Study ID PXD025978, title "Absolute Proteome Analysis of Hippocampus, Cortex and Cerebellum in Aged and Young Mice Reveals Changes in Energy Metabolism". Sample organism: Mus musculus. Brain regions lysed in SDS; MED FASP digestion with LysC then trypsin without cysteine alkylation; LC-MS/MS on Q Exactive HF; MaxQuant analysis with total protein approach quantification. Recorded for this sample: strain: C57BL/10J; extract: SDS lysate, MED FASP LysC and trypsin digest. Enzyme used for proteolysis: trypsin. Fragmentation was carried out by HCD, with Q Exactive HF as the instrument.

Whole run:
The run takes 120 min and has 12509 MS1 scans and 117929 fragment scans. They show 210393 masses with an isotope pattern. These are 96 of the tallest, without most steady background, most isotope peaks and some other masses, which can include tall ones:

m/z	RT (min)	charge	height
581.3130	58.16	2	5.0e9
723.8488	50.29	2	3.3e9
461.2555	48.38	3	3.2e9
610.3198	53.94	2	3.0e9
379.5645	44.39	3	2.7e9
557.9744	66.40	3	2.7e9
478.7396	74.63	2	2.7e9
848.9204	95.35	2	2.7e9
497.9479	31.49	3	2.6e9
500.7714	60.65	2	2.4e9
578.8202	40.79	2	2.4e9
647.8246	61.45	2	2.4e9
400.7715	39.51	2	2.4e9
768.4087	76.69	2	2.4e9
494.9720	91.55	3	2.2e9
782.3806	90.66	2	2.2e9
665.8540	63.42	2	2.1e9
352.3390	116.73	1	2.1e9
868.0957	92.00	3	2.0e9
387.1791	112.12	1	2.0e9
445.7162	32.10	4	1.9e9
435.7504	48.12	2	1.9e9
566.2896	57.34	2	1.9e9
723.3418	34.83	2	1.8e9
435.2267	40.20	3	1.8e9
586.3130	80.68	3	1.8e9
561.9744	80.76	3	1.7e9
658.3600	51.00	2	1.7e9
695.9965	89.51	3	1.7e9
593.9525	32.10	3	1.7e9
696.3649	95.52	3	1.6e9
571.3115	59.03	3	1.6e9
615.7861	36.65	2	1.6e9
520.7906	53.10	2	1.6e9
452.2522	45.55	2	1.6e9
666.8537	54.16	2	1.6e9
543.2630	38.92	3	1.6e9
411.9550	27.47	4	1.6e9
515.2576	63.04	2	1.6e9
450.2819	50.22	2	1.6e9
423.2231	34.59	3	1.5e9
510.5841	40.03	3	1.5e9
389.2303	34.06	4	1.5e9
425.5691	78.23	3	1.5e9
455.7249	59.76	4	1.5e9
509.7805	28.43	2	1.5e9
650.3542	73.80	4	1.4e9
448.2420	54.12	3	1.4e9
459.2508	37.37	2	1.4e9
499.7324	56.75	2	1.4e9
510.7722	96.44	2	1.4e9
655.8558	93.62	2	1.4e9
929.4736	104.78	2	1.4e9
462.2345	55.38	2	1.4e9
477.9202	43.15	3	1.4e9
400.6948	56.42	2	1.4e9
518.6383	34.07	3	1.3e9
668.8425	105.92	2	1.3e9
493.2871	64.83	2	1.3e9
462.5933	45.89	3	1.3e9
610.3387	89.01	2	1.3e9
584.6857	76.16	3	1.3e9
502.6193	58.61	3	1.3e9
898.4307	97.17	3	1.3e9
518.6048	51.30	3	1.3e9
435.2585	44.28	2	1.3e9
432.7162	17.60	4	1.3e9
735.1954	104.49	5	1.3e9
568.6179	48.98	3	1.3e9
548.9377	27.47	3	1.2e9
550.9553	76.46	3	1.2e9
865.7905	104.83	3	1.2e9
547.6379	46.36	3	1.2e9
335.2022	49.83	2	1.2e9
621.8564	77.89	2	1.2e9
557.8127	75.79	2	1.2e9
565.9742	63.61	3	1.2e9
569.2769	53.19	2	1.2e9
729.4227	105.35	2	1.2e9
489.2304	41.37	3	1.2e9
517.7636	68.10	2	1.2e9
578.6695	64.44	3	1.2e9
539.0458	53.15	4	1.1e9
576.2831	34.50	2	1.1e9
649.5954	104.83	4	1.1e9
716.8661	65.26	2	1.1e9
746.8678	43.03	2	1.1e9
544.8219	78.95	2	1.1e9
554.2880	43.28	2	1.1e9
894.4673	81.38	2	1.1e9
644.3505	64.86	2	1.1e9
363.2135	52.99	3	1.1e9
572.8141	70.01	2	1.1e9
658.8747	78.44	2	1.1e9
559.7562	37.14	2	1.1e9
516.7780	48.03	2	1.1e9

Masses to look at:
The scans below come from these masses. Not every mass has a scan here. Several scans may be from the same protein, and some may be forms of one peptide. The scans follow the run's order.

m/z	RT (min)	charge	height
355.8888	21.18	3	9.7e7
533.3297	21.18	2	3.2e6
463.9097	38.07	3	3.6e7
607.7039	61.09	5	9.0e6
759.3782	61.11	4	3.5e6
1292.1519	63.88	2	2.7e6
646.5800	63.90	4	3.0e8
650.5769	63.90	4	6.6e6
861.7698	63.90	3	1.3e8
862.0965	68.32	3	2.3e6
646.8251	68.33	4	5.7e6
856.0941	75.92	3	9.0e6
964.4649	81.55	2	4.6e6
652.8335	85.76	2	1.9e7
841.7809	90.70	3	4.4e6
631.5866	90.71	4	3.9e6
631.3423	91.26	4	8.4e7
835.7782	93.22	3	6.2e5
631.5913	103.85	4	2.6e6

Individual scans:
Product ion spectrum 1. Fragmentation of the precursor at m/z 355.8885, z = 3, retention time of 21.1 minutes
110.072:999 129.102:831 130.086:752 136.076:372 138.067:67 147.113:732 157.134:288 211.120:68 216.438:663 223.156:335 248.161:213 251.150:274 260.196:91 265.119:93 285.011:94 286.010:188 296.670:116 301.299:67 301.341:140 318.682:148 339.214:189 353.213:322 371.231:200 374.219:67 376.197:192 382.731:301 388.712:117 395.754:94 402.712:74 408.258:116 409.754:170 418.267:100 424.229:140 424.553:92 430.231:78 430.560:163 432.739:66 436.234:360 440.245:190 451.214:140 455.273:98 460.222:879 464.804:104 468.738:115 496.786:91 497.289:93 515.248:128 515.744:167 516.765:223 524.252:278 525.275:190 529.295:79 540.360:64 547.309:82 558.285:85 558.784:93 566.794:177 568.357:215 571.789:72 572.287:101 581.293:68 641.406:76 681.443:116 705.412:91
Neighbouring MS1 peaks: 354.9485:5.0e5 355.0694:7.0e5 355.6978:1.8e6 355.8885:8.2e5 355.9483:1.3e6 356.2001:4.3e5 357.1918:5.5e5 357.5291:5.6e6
Sequences that fit:
- HLGGRAIITK | 99%
Source protein: Aconitate hydratase, mitochondrial (Aco2, Q99KI0)
Annotation:
110.072,H immonium
129.102,y_1-H2O+
130.086,y_1-NH3+
147.113,y_1+
223.156,a_2+
248.161,y_2+
251.150,b_2+
296.670,b_6++
353.213,b_7++
371.231,y_7-NH3++
408.258,y_8++
409.754,b_8++
464.804,y_9++
705.412,b_7+

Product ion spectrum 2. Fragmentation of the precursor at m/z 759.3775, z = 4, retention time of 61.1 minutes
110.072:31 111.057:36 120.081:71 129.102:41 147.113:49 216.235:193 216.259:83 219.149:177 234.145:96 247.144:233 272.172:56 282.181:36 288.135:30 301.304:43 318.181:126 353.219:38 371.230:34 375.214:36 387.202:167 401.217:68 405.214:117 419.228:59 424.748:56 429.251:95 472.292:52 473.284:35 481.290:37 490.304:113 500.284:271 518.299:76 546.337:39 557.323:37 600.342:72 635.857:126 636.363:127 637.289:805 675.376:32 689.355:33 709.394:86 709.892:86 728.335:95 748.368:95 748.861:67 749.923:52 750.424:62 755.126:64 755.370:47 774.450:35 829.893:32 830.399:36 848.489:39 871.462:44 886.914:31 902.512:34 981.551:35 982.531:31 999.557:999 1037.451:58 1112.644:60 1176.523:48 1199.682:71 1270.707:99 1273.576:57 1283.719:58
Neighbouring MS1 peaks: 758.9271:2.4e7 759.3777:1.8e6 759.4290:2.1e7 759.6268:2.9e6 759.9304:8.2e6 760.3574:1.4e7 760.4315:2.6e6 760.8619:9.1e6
Sequences that fit:
- HGIRWVVIGDENYGEGSSREHAALEPR | 90%
Source protein: Aconitate hydratase, mitochondrial (Aco2, Q99KI0)
Annotation:
110.072,H immonium
272.172,y_2+
375.214,b_6++
401.217,y_3+
424.748,b_7++
481.290,b_8++
748.368,y_14++
755.126,parent-NH3++++
755.370,parent-NH3++++ isotope
829.893,y_15++
830.399,y_15++ isotope
848.489,b_7+
886.914,y_16++
Apparently also in the isolation window: VFASLPQVERGVSK (2+), giving y_1+ 147.113, y_2+ 234.145, b_2+ 247.144, b_3+ 318.181, b_4+ 405.214, b_5+ 518.299, y_5+ 546.337, y_6+ 675.376, y_7+ 774.450, y_9+ 999.557, y_10+ 1112.644, y_11+ 1199.682, y_12+ 1270.707, b_12+ 1283.719

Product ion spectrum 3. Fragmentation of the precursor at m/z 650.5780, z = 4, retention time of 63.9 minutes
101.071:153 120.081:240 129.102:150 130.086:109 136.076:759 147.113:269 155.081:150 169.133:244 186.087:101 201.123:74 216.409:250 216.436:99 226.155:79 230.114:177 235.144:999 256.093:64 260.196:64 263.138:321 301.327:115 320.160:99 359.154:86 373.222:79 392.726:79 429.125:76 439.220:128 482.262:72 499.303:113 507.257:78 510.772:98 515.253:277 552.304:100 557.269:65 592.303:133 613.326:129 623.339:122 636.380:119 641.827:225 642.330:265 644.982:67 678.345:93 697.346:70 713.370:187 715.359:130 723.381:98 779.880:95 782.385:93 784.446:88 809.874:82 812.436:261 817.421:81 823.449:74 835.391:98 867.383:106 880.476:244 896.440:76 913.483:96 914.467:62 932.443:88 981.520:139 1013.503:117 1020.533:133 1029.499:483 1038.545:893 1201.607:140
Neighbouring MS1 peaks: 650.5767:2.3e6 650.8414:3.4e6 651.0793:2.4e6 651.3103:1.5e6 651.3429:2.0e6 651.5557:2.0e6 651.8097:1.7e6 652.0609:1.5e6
Sequences that fit: unassigned

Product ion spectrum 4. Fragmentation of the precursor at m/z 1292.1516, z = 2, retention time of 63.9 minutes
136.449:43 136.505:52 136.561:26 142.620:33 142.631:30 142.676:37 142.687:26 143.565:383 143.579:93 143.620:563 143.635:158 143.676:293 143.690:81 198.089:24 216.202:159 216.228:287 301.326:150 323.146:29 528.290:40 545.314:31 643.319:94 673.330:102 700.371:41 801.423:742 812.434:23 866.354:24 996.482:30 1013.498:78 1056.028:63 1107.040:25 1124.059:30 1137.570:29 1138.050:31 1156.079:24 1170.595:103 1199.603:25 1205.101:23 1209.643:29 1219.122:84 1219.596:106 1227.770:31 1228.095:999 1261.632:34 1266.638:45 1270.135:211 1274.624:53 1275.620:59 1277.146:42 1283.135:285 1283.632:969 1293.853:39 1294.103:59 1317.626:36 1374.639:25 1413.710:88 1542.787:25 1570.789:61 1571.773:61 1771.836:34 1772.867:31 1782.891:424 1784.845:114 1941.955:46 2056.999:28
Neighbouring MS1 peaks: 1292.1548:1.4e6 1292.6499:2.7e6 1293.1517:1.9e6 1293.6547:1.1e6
Sequences that fit:
- ANSVRNAVTQEFGPVPDTARYYK | 99%
Source protein: Aconitate hydratase, mitochondrial (Aco2, Q99KI0)
Annotation:
528.290,b_5+
700.371,y_5+
801.423,y_6+
812.434,b_8+
996.482,y_8-NH3+
1013.498,y_8+
1056.028,b_20++
1137.570,b_21++
1156.079,y_20++
1170.595,b_11+
1199.603,y_21++
1209.643,y_10+
1219.122,b_22++
1266.638,y_11+
1283.135,parent-H2O++
1283.632,parent-NH3++
1413.710,y_12+
1542.787,y_13+
1570.789,b_15+
1771.836,y_15+
1782.891,b_17+
1941.955,y_17+

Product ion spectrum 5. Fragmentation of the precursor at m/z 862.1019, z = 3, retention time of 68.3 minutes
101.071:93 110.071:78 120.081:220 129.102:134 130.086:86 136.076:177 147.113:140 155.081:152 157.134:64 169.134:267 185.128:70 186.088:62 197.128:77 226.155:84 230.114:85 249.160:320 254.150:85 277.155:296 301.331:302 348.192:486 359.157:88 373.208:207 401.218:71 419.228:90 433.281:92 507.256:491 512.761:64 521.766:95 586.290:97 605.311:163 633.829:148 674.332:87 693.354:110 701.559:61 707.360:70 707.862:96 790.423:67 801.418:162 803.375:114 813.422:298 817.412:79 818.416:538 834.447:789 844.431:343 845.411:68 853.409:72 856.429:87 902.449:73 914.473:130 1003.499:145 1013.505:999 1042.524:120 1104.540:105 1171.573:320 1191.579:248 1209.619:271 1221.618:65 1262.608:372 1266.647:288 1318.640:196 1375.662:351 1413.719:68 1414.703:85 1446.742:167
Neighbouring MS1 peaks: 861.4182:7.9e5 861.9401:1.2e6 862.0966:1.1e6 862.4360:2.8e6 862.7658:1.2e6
Relative to scan 4, this peptide measures about 1.00 Da heavier. Recurring here: that scan's y_6+, y_8+, y_10+, y_11+ and y_12+. Moved by the same mass: that scan's b_8+ to 813.422, b_11+ to 1171.573.
Sequences that fit:
- ANSVRN(deam)AVTQEFGPVPDTARYYK | 75%
- AN(deam)SVRNAVTQEFGPVPDTARYYK | 10%
- other | 15%
Source protein: Aconitate hydratase, mitochondrial (Aco2, Q99KI0)
Annotation for the first candidate:
101.071,Q immonium
120.081,F immonium
129.102,y_1-H2O+
130.086,y_1-NH3+
136.076,Y immonium
147.113,y_1+
155.081,int GP
169.134,int PV-CO
186.088,b_2+
197.128,int PV
230.114,int TQ
254.150,int GPV
359.157,int TQE
401.218,y_6++
507.256,y_8++
512.761,b_10-H2O++
521.766,b_10++
586.290,b_11++
605.311,y_10++
633.829,y_11++
707.360,y_12++
707.862,y_12++ isotope
801.418,y_6+
813.422,b_8+
856.429,parent-NH3+++
914.473,b_9+
1013.505,y_8+
1042.524,b_10+
1171.573,b_11+
1191.579,y_21-NH3++
1209.619,y_10+
1266.647,y_11+
1318.640,b_12+
1375.662,b_13+
1413.719,y_12+

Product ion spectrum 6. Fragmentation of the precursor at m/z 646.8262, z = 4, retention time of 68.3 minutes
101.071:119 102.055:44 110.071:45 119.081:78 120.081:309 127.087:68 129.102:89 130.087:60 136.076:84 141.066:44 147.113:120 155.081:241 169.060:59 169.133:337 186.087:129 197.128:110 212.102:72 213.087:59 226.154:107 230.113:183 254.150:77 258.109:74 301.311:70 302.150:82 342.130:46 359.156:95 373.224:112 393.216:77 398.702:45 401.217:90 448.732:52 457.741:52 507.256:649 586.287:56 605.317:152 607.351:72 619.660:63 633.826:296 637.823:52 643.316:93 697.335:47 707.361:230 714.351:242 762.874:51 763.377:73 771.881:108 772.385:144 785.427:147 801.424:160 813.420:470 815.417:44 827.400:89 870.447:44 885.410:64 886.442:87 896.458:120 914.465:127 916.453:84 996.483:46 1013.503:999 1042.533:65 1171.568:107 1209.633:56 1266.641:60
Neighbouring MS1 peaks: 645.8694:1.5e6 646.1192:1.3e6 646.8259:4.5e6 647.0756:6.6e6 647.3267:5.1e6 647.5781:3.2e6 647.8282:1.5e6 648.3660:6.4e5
Relative to scan 4, the neutral mass is about 0.99 Da heavier. Recurring here: scan 4's y_6+, y_8+, y_10+ and y_11+. Shifted by that mass: scan 4's b_8+ to 813.420, b_11+ to 1171.568.
Sequences that fit:
- ANSVRN(deam)AVTQEFGPVPDTARYYK | 95%
Source protein: Aconitate hydratase, mitochondrial (Aco2, Q99KI0)
Annotation:
101.071,Q immonium
102.055,E immonium
120.081,F immonium
127.087,int GP-CO
129.102,y_1-H2O+
130.087,y_1-NH3+
136.076,Y immonium
147.113,y_1+
155.081,int GP
169.060,b_2-NH3+
169.133,int PV-CO
186.087,b_2+
197.128,int PV
212.102,int TQ-H2O
213.087,int PD
230.113,int TQ
254.150,int GPV
258.109,int QE
302.150,int FGP
359.156,int TQE
398.702,b_8-NH3++
401.217,y_6++
448.732,b_9-H2O++
457.741,b_9++
507.256,y_8++
586.287,b_11++
605.317,y_10++
633.826,y_11++
643.316,b_6+
707.361,y_12++
714.351,b_7+
762.874,y_13-H2O++
763.377,y_13-NH3++
771.881,y_13++
772.385,y_13++ isotope
785.427,a_8+
801.424,y_6+
813.420,b_8+
827.400,y_14-NH3++
886.442,y_15++
896.458,b_9-H2O+
914.465,b_9+
916.453,y_7+
996.483,y_8-NH3+
1013.503,y_8+
1042.533,b_10+
1171.568,b_11+
1209.633,y_10+
1266.641,y_11+

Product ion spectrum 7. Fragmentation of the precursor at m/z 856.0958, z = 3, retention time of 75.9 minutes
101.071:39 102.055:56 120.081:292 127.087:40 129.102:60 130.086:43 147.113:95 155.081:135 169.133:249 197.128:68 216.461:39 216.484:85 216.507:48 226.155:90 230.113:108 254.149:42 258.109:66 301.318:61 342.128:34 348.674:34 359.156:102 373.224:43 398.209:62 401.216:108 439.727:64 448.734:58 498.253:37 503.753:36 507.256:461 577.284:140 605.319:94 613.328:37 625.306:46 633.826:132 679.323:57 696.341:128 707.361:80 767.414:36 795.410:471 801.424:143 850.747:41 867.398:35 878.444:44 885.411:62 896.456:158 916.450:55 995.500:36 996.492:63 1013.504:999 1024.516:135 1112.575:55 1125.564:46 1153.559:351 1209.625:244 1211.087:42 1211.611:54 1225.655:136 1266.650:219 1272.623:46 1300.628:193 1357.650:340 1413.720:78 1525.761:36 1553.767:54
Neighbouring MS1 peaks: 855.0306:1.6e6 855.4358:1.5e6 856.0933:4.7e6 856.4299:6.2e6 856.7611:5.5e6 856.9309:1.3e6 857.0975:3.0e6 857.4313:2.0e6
Sequences that fit:
- AN(-nh3)SVRNAVTQEFGPVPDTARYYK | 35%
- ANSVRN(-nh3)AVTQEFGPVPDTARYYK | 35%
- other | 30%
Source protein: Aconitate hydratase, mitochondrial (Aco2, Q99KI0), if the peptide is right
Annotation for the first candidate:
101.071,Q immonium
102.055,E immonium
120.081,F immonium
127.087,int GP-CO
129.102,y_1-H2O+
130.086,y_1-NH3+
147.113,y_1+
155.081,int GP
169.133,int PV-CO
197.128,int PV
230.113,int TQ
254.149,int GPV
258.109,int QE
348.674,b_7++
359.156,int TQE
398.209,b_8++
401.216,y_6++
439.727,b_9-H2O++
448.734,b_9++
498.253,y_8-H2O++
503.753,b_10-H2O++
507.256,y_8++
577.284,b_11++
605.319,y_10++
625.306,b_6+
633.826,y_11++
679.323,b_13++
696.341,b_7+
707.361,y_12++
767.414,a_8+
795.410,b_8+
801.424,y_6+
878.444,b_9-H2O+
896.456,b_9+
916.450,y_7+
995.500,y_8-H2O+
1013.504,y_8+
1024.516,b_10+
1112.575,y_9+
1125.564,a_11+
1153.559,b_11+
1209.625,y_10+
1266.650,y_11+
1300.628,b_12+
1357.650,b_13+
1413.720,y_12+
1553.767,b_15+

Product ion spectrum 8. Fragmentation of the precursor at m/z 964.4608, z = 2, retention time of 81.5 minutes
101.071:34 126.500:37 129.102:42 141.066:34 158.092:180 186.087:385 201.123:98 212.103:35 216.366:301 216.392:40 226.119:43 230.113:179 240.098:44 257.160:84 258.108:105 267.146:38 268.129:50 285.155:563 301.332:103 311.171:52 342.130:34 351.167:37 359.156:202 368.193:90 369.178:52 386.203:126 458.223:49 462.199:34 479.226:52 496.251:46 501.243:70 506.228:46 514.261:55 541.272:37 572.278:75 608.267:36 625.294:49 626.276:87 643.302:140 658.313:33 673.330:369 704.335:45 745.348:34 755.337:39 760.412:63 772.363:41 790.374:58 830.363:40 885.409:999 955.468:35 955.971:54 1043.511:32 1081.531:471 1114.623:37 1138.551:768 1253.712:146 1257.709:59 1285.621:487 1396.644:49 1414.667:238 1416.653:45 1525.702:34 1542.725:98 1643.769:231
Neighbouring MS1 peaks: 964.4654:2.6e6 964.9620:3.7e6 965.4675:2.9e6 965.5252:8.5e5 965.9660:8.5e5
Sequences that fit:
- NAVTQEFGPVPDTARYY | 99%
Source protein: Aconitate hydratase, mitochondrial (Aco2, Q99KI0)
Annotation:
101.071,Q immonium
158.092,a_2+
186.087,b_2+
201.123,int VT
212.103,int TQ-H2O
230.113,int TQ
240.098,int QE-H2O
257.160,a_3+
258.108,int QE
267.146,b_3-H2O+
268.129,b_3-NH3+
285.155,b_3+
359.156,int TQE
368.193,b_4-H2O+
369.178,b_4-NH3+
386.203,b_4+
458.223,int VTQE
462.199,int QEFG
496.251,b_5-H2O+
501.243,y_3+
514.261,b_5+
541.272,y_9++
572.278,y_4+
625.294,b_6-H2O+
626.276,b_6-NH3+
643.302,b_6+
673.330,y_5+
704.335,int PDTARY
772.363,b_7-H2O+
790.374,b_7+
830.363,b_8-NH3+
885.409,y_7+
1043.511,b_10+
1081.531,y_9+
1138.551,y_10+
1285.621,y_11+
1396.644,y_12-H2O+
1414.667,y_12+
1525.702,y_13-NH3+
1542.725,y_13+
1643.769,y_14+

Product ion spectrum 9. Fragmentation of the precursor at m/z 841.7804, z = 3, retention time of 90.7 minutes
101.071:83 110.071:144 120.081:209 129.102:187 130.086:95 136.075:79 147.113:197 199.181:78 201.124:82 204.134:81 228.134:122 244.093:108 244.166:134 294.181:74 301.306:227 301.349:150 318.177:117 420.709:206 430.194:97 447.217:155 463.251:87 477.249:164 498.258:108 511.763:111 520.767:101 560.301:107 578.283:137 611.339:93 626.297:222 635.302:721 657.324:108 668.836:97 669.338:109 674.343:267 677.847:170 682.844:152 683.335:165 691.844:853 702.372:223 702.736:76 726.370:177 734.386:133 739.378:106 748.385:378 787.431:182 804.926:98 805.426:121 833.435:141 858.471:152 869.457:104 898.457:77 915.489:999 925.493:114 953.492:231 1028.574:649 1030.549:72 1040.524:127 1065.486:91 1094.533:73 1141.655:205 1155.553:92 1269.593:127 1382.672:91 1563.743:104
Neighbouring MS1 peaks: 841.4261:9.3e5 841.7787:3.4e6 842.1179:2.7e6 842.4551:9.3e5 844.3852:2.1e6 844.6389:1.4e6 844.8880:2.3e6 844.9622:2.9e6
Sequences that fit:
- FRGHLDNISN(deam)NLLIGAINIENGK | 98%
Source protein: Aconitate hydratase, mitochondrial (Aco2, Q99KI0)
Annotation:
110.071,H immonium
120.081,F immonium
129.102,y_1-H2O+
130.086,y_1-NH3+
147.113,y_1+
201.124,int IS
204.134,y_2+
228.134,int NI
244.093,int EN
318.177,y_3+
420.709,b_7++
430.194,y_4-NH3+
447.217,y_4+
477.249,b_8++
498.258,b_4+
511.763,b_9-H2O++
520.767,b_9++
560.301,y_5+
578.283,b_10++
611.339,b_5+
626.297,b_11-H2O++
635.302,b_11++
657.324,y_6-NH3+
674.343,y_6+
682.844,b_12-H2O++
683.335,b_12-NH3++
691.844,b_12++
726.370,b_6+
739.378,b_13-H2O++
748.385,b_13++
787.431,y_7+
804.926,b_14++
805.426,b_14++ isotope
833.435,b_15++
858.471,y_8+
898.457,y_9-NH3+
915.489,y_9+
925.493,b_17++
953.492,b_8+
1028.574,y_10+
1030.549,b_19-NH3++
1040.524,b_9+
1141.655,y_11+
1155.553,b_10+
1269.593,b_11+
1382.672,b_12+

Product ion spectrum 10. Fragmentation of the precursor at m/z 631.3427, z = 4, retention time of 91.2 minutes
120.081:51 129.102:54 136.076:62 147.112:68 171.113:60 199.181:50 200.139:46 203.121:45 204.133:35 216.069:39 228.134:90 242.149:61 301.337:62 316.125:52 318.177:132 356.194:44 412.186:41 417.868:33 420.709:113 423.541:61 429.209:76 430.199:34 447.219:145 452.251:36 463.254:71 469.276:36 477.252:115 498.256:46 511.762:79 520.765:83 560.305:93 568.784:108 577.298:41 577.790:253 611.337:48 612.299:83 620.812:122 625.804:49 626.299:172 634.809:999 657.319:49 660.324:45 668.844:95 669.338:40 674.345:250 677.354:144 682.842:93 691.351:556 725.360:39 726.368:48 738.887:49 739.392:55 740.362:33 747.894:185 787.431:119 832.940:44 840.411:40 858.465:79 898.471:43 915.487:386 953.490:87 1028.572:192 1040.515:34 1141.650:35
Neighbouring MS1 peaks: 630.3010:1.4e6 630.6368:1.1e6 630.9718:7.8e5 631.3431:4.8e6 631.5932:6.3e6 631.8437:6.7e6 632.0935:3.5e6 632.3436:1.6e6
Relative to scan 9, this peptide measures about 0.98 Da lighter. The peaks in common include scan 9's y_4+, y_5+, y_6+, y_7+, y_8+, y_9+, y_10+ and y_11+. Moved by the same mass, divided by the ion's charge: that scan's b_10++ to 577.790, b_11++ to 634.809, b_12++ to 691.351, b_13++ to 747.894, b_15++ to 832.940.
Sequences that fit:
- FRGHLDNISNNLLIGAINIENGK | 99%
Source protein: Aconitate hydratase, mitochondrial (Aco2, Q99KI0)
Annotation:
120.081,F immonium
129.102,y_1-H2O+
147.112,y_1+
171.113,int IG
200.139,int NI-CO
204.133,y_2+
228.134,int NI
242.149,int IGA
316.125,int SNN
318.177,y_3+
356.194,int GAIN
420.709,b_7++
423.541,b_11+++
429.209,y_4-H2O+
447.219,y_4+
477.252,b_8++
498.256,b_4+
511.762,b_9-H2O++
520.765,b_9++
560.305,y_5+
568.784,b_10-H2O++
577.790,b_10++
611.337,b_5+
625.804,b_11-H2O++
626.299,b_11-NH3++
634.809,b_11++
657.319,y_6-NH3+
674.345,y_6+
682.842,b_12-NH3++
691.351,b_12++
726.368,b_6+
738.887,b_13-H2O++
739.392,b_13-H2O++ isotope
747.894,b_13++
787.431,y_7+
832.940,b_15++
840.411,b_7+
858.465,y_8+
915.487,y_9+
953.490,b_8+
1028.572,y_10+
1040.515,b_9+
1141.650,y_11+

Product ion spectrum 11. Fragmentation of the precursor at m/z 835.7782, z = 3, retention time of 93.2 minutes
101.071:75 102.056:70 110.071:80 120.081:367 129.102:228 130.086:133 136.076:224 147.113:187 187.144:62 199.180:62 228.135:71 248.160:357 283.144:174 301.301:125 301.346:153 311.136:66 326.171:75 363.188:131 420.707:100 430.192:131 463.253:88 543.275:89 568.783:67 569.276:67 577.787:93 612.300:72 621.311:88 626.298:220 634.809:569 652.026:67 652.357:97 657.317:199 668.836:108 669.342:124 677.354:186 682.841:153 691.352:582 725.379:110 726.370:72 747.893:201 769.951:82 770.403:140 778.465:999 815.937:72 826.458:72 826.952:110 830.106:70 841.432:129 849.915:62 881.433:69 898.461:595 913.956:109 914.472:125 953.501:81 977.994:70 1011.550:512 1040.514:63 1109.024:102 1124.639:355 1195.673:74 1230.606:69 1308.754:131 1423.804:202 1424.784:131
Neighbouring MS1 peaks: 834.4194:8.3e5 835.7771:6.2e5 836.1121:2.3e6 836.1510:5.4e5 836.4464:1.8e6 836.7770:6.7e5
Compared with scan 10, the neutral mass is about 17.03 Da lighter. Shared peaks include that scan's b_7++, b_8+, b_9+, b_10++, b_11++, b_12++, b_13++ and y_1+. Shifted by that mass: that scan's y_4+ to 430.192, y_5+ to 543.275, y_6+ to 657.317, y_7+ to 770.403, y_8+ to 841.432.
Sequences that fit:
- FRGHLDNISNNLLIGAINIEN(-nh3)GK | 70%
- other | 30%
Source protein: Aconitate hydratase, mitochondrial (Aco2, Q99KI0), if the peptide is right
Annotation:
102.056,E immonium
110.071,H immonium
120.081,F immonium
129.102,y_1-H2O+
130.086,y_1-NH3+
147.113,y_1+
228.135,int NI
420.707,b_7++
430.192,y_4+
543.275,y_5+
568.783,b_10-H2O++
569.276,b_10-NH3++
577.787,b_10++
626.298,b_11-NH3++
634.809,b_11++
657.317,y_6+
682.841,b_12-NH3++
691.352,b_12++
726.370,b_6+
747.893,b_13++
770.403,y_7+
830.106,parent-NH3+++
841.432,y_8+
881.433,y_9-NH3+
898.461,y_9+
953.501,b_8+
1011.550,y_10+
1040.514,b_9+
1124.639,y_11+

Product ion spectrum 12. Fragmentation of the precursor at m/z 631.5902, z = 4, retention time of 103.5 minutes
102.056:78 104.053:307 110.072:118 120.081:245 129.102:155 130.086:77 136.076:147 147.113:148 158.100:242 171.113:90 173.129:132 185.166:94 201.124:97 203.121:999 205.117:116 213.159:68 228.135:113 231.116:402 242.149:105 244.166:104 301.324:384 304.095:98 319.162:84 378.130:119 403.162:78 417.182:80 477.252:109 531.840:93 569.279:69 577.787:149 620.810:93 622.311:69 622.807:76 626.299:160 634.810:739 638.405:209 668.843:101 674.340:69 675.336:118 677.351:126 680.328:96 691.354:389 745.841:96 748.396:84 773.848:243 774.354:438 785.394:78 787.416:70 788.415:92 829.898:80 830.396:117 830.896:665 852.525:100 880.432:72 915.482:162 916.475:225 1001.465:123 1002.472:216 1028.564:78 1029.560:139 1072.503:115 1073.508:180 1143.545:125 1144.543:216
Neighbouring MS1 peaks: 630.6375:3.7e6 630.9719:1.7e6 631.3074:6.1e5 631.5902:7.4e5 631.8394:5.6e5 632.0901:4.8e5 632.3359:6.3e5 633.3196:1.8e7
Compared with scan 10, this peptide measures about 0.99 Da heavier. The peaks in common include that scan's b_8++, b_10++, b_11++, b_12++ and y_1+. Shifted by that mass: that scan's y_3+ to 319.162, y_6+ to 675.336, y_7+ to 788.415, y_9+ to 916.475, y_10+ to 1029.560.
Sequences that fit:
- FRGHLDNISNNLLIGAINIEN(deam)GK | 70%
- other | 30%
Source protein: Aconitate hydratase, mitochondrial (Aco2, Q99KI0), if the peptide is right
Annotation:
102.056,E immonium
110.072,H immonium
120.081,F immonium
129.102,y_1-H2O+
130.086,y_1-NH3+
147.113,y_1+
242.149,int IGA
319.162,y_3+
477.252,b_8++
569.279,b_10-NH3++
577.787,b_10++
626.299,b_11-NH3++
634.810,b_11++
675.336,y_6+
691.354,b_12++
788.415,y_7+
916.475,y_9+
1029.560,y_10+

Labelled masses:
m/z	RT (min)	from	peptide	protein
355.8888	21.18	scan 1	HLGGRAIITK	Aco2
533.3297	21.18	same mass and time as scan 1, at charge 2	HLGGRAIITK	Aco2
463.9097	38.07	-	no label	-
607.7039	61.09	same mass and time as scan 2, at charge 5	HGIRWVVIGDENYGEGSSREHAALEPR	Aco2
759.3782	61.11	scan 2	HGIRWVVIGDENYGEGSSREHAALEPR	Aco2
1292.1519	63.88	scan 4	ANSVRNAVTQEFGPVPDTARYYK	Aco2
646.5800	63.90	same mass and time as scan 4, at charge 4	ANSVRNAVTQEFGPVPDTARYYK	Aco2
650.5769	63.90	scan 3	no label	-
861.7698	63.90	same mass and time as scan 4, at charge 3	ANSVRNAVTQEFGPVPDTARYYK	Aco2
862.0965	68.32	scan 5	ANSVRN(deam)AVTQEFGPVPDTARYYK (site uncertain)	Aco2
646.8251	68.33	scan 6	ANSVRN(deam)AVTQEFGPVPDTARYYK	Aco2
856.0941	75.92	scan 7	AN(-nh3)SVRNAVTQEFGPVPDTARYYK (only a guess)	Aco2, if the peptide is right
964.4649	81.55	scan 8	NAVTQEFGPVPDTARYY	Aco2
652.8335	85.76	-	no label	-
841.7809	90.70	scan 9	FRGHLDNISN(deam)NLLIGAINIENGK	Aco2
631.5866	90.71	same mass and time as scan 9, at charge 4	FRGHLDNISN(deam)NLLIGAINIENGK	Aco2
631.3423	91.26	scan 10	FRGHLDNISNNLLIGAINIENGK	Aco2
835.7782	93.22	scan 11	FRGHLDNISNNLLIGAINIEN(-nh3)GK (uncertain)	Aco2, if the peptide is right
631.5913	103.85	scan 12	FRGHLDNISNNLLIGAINIEN(deam)GK (uncertain)	Aco2, if the peptide is right

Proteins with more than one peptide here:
- Scans 1, 2, 4, 5, 6, 8, 9 and 10: 5 peptides of Aconitate hydratase, mitochondrial (Aco2, Q99KI0). These scans cover residues 606-651 and 653-689 of its 780 residues. Scans 7, 11 and 12 may belong here too.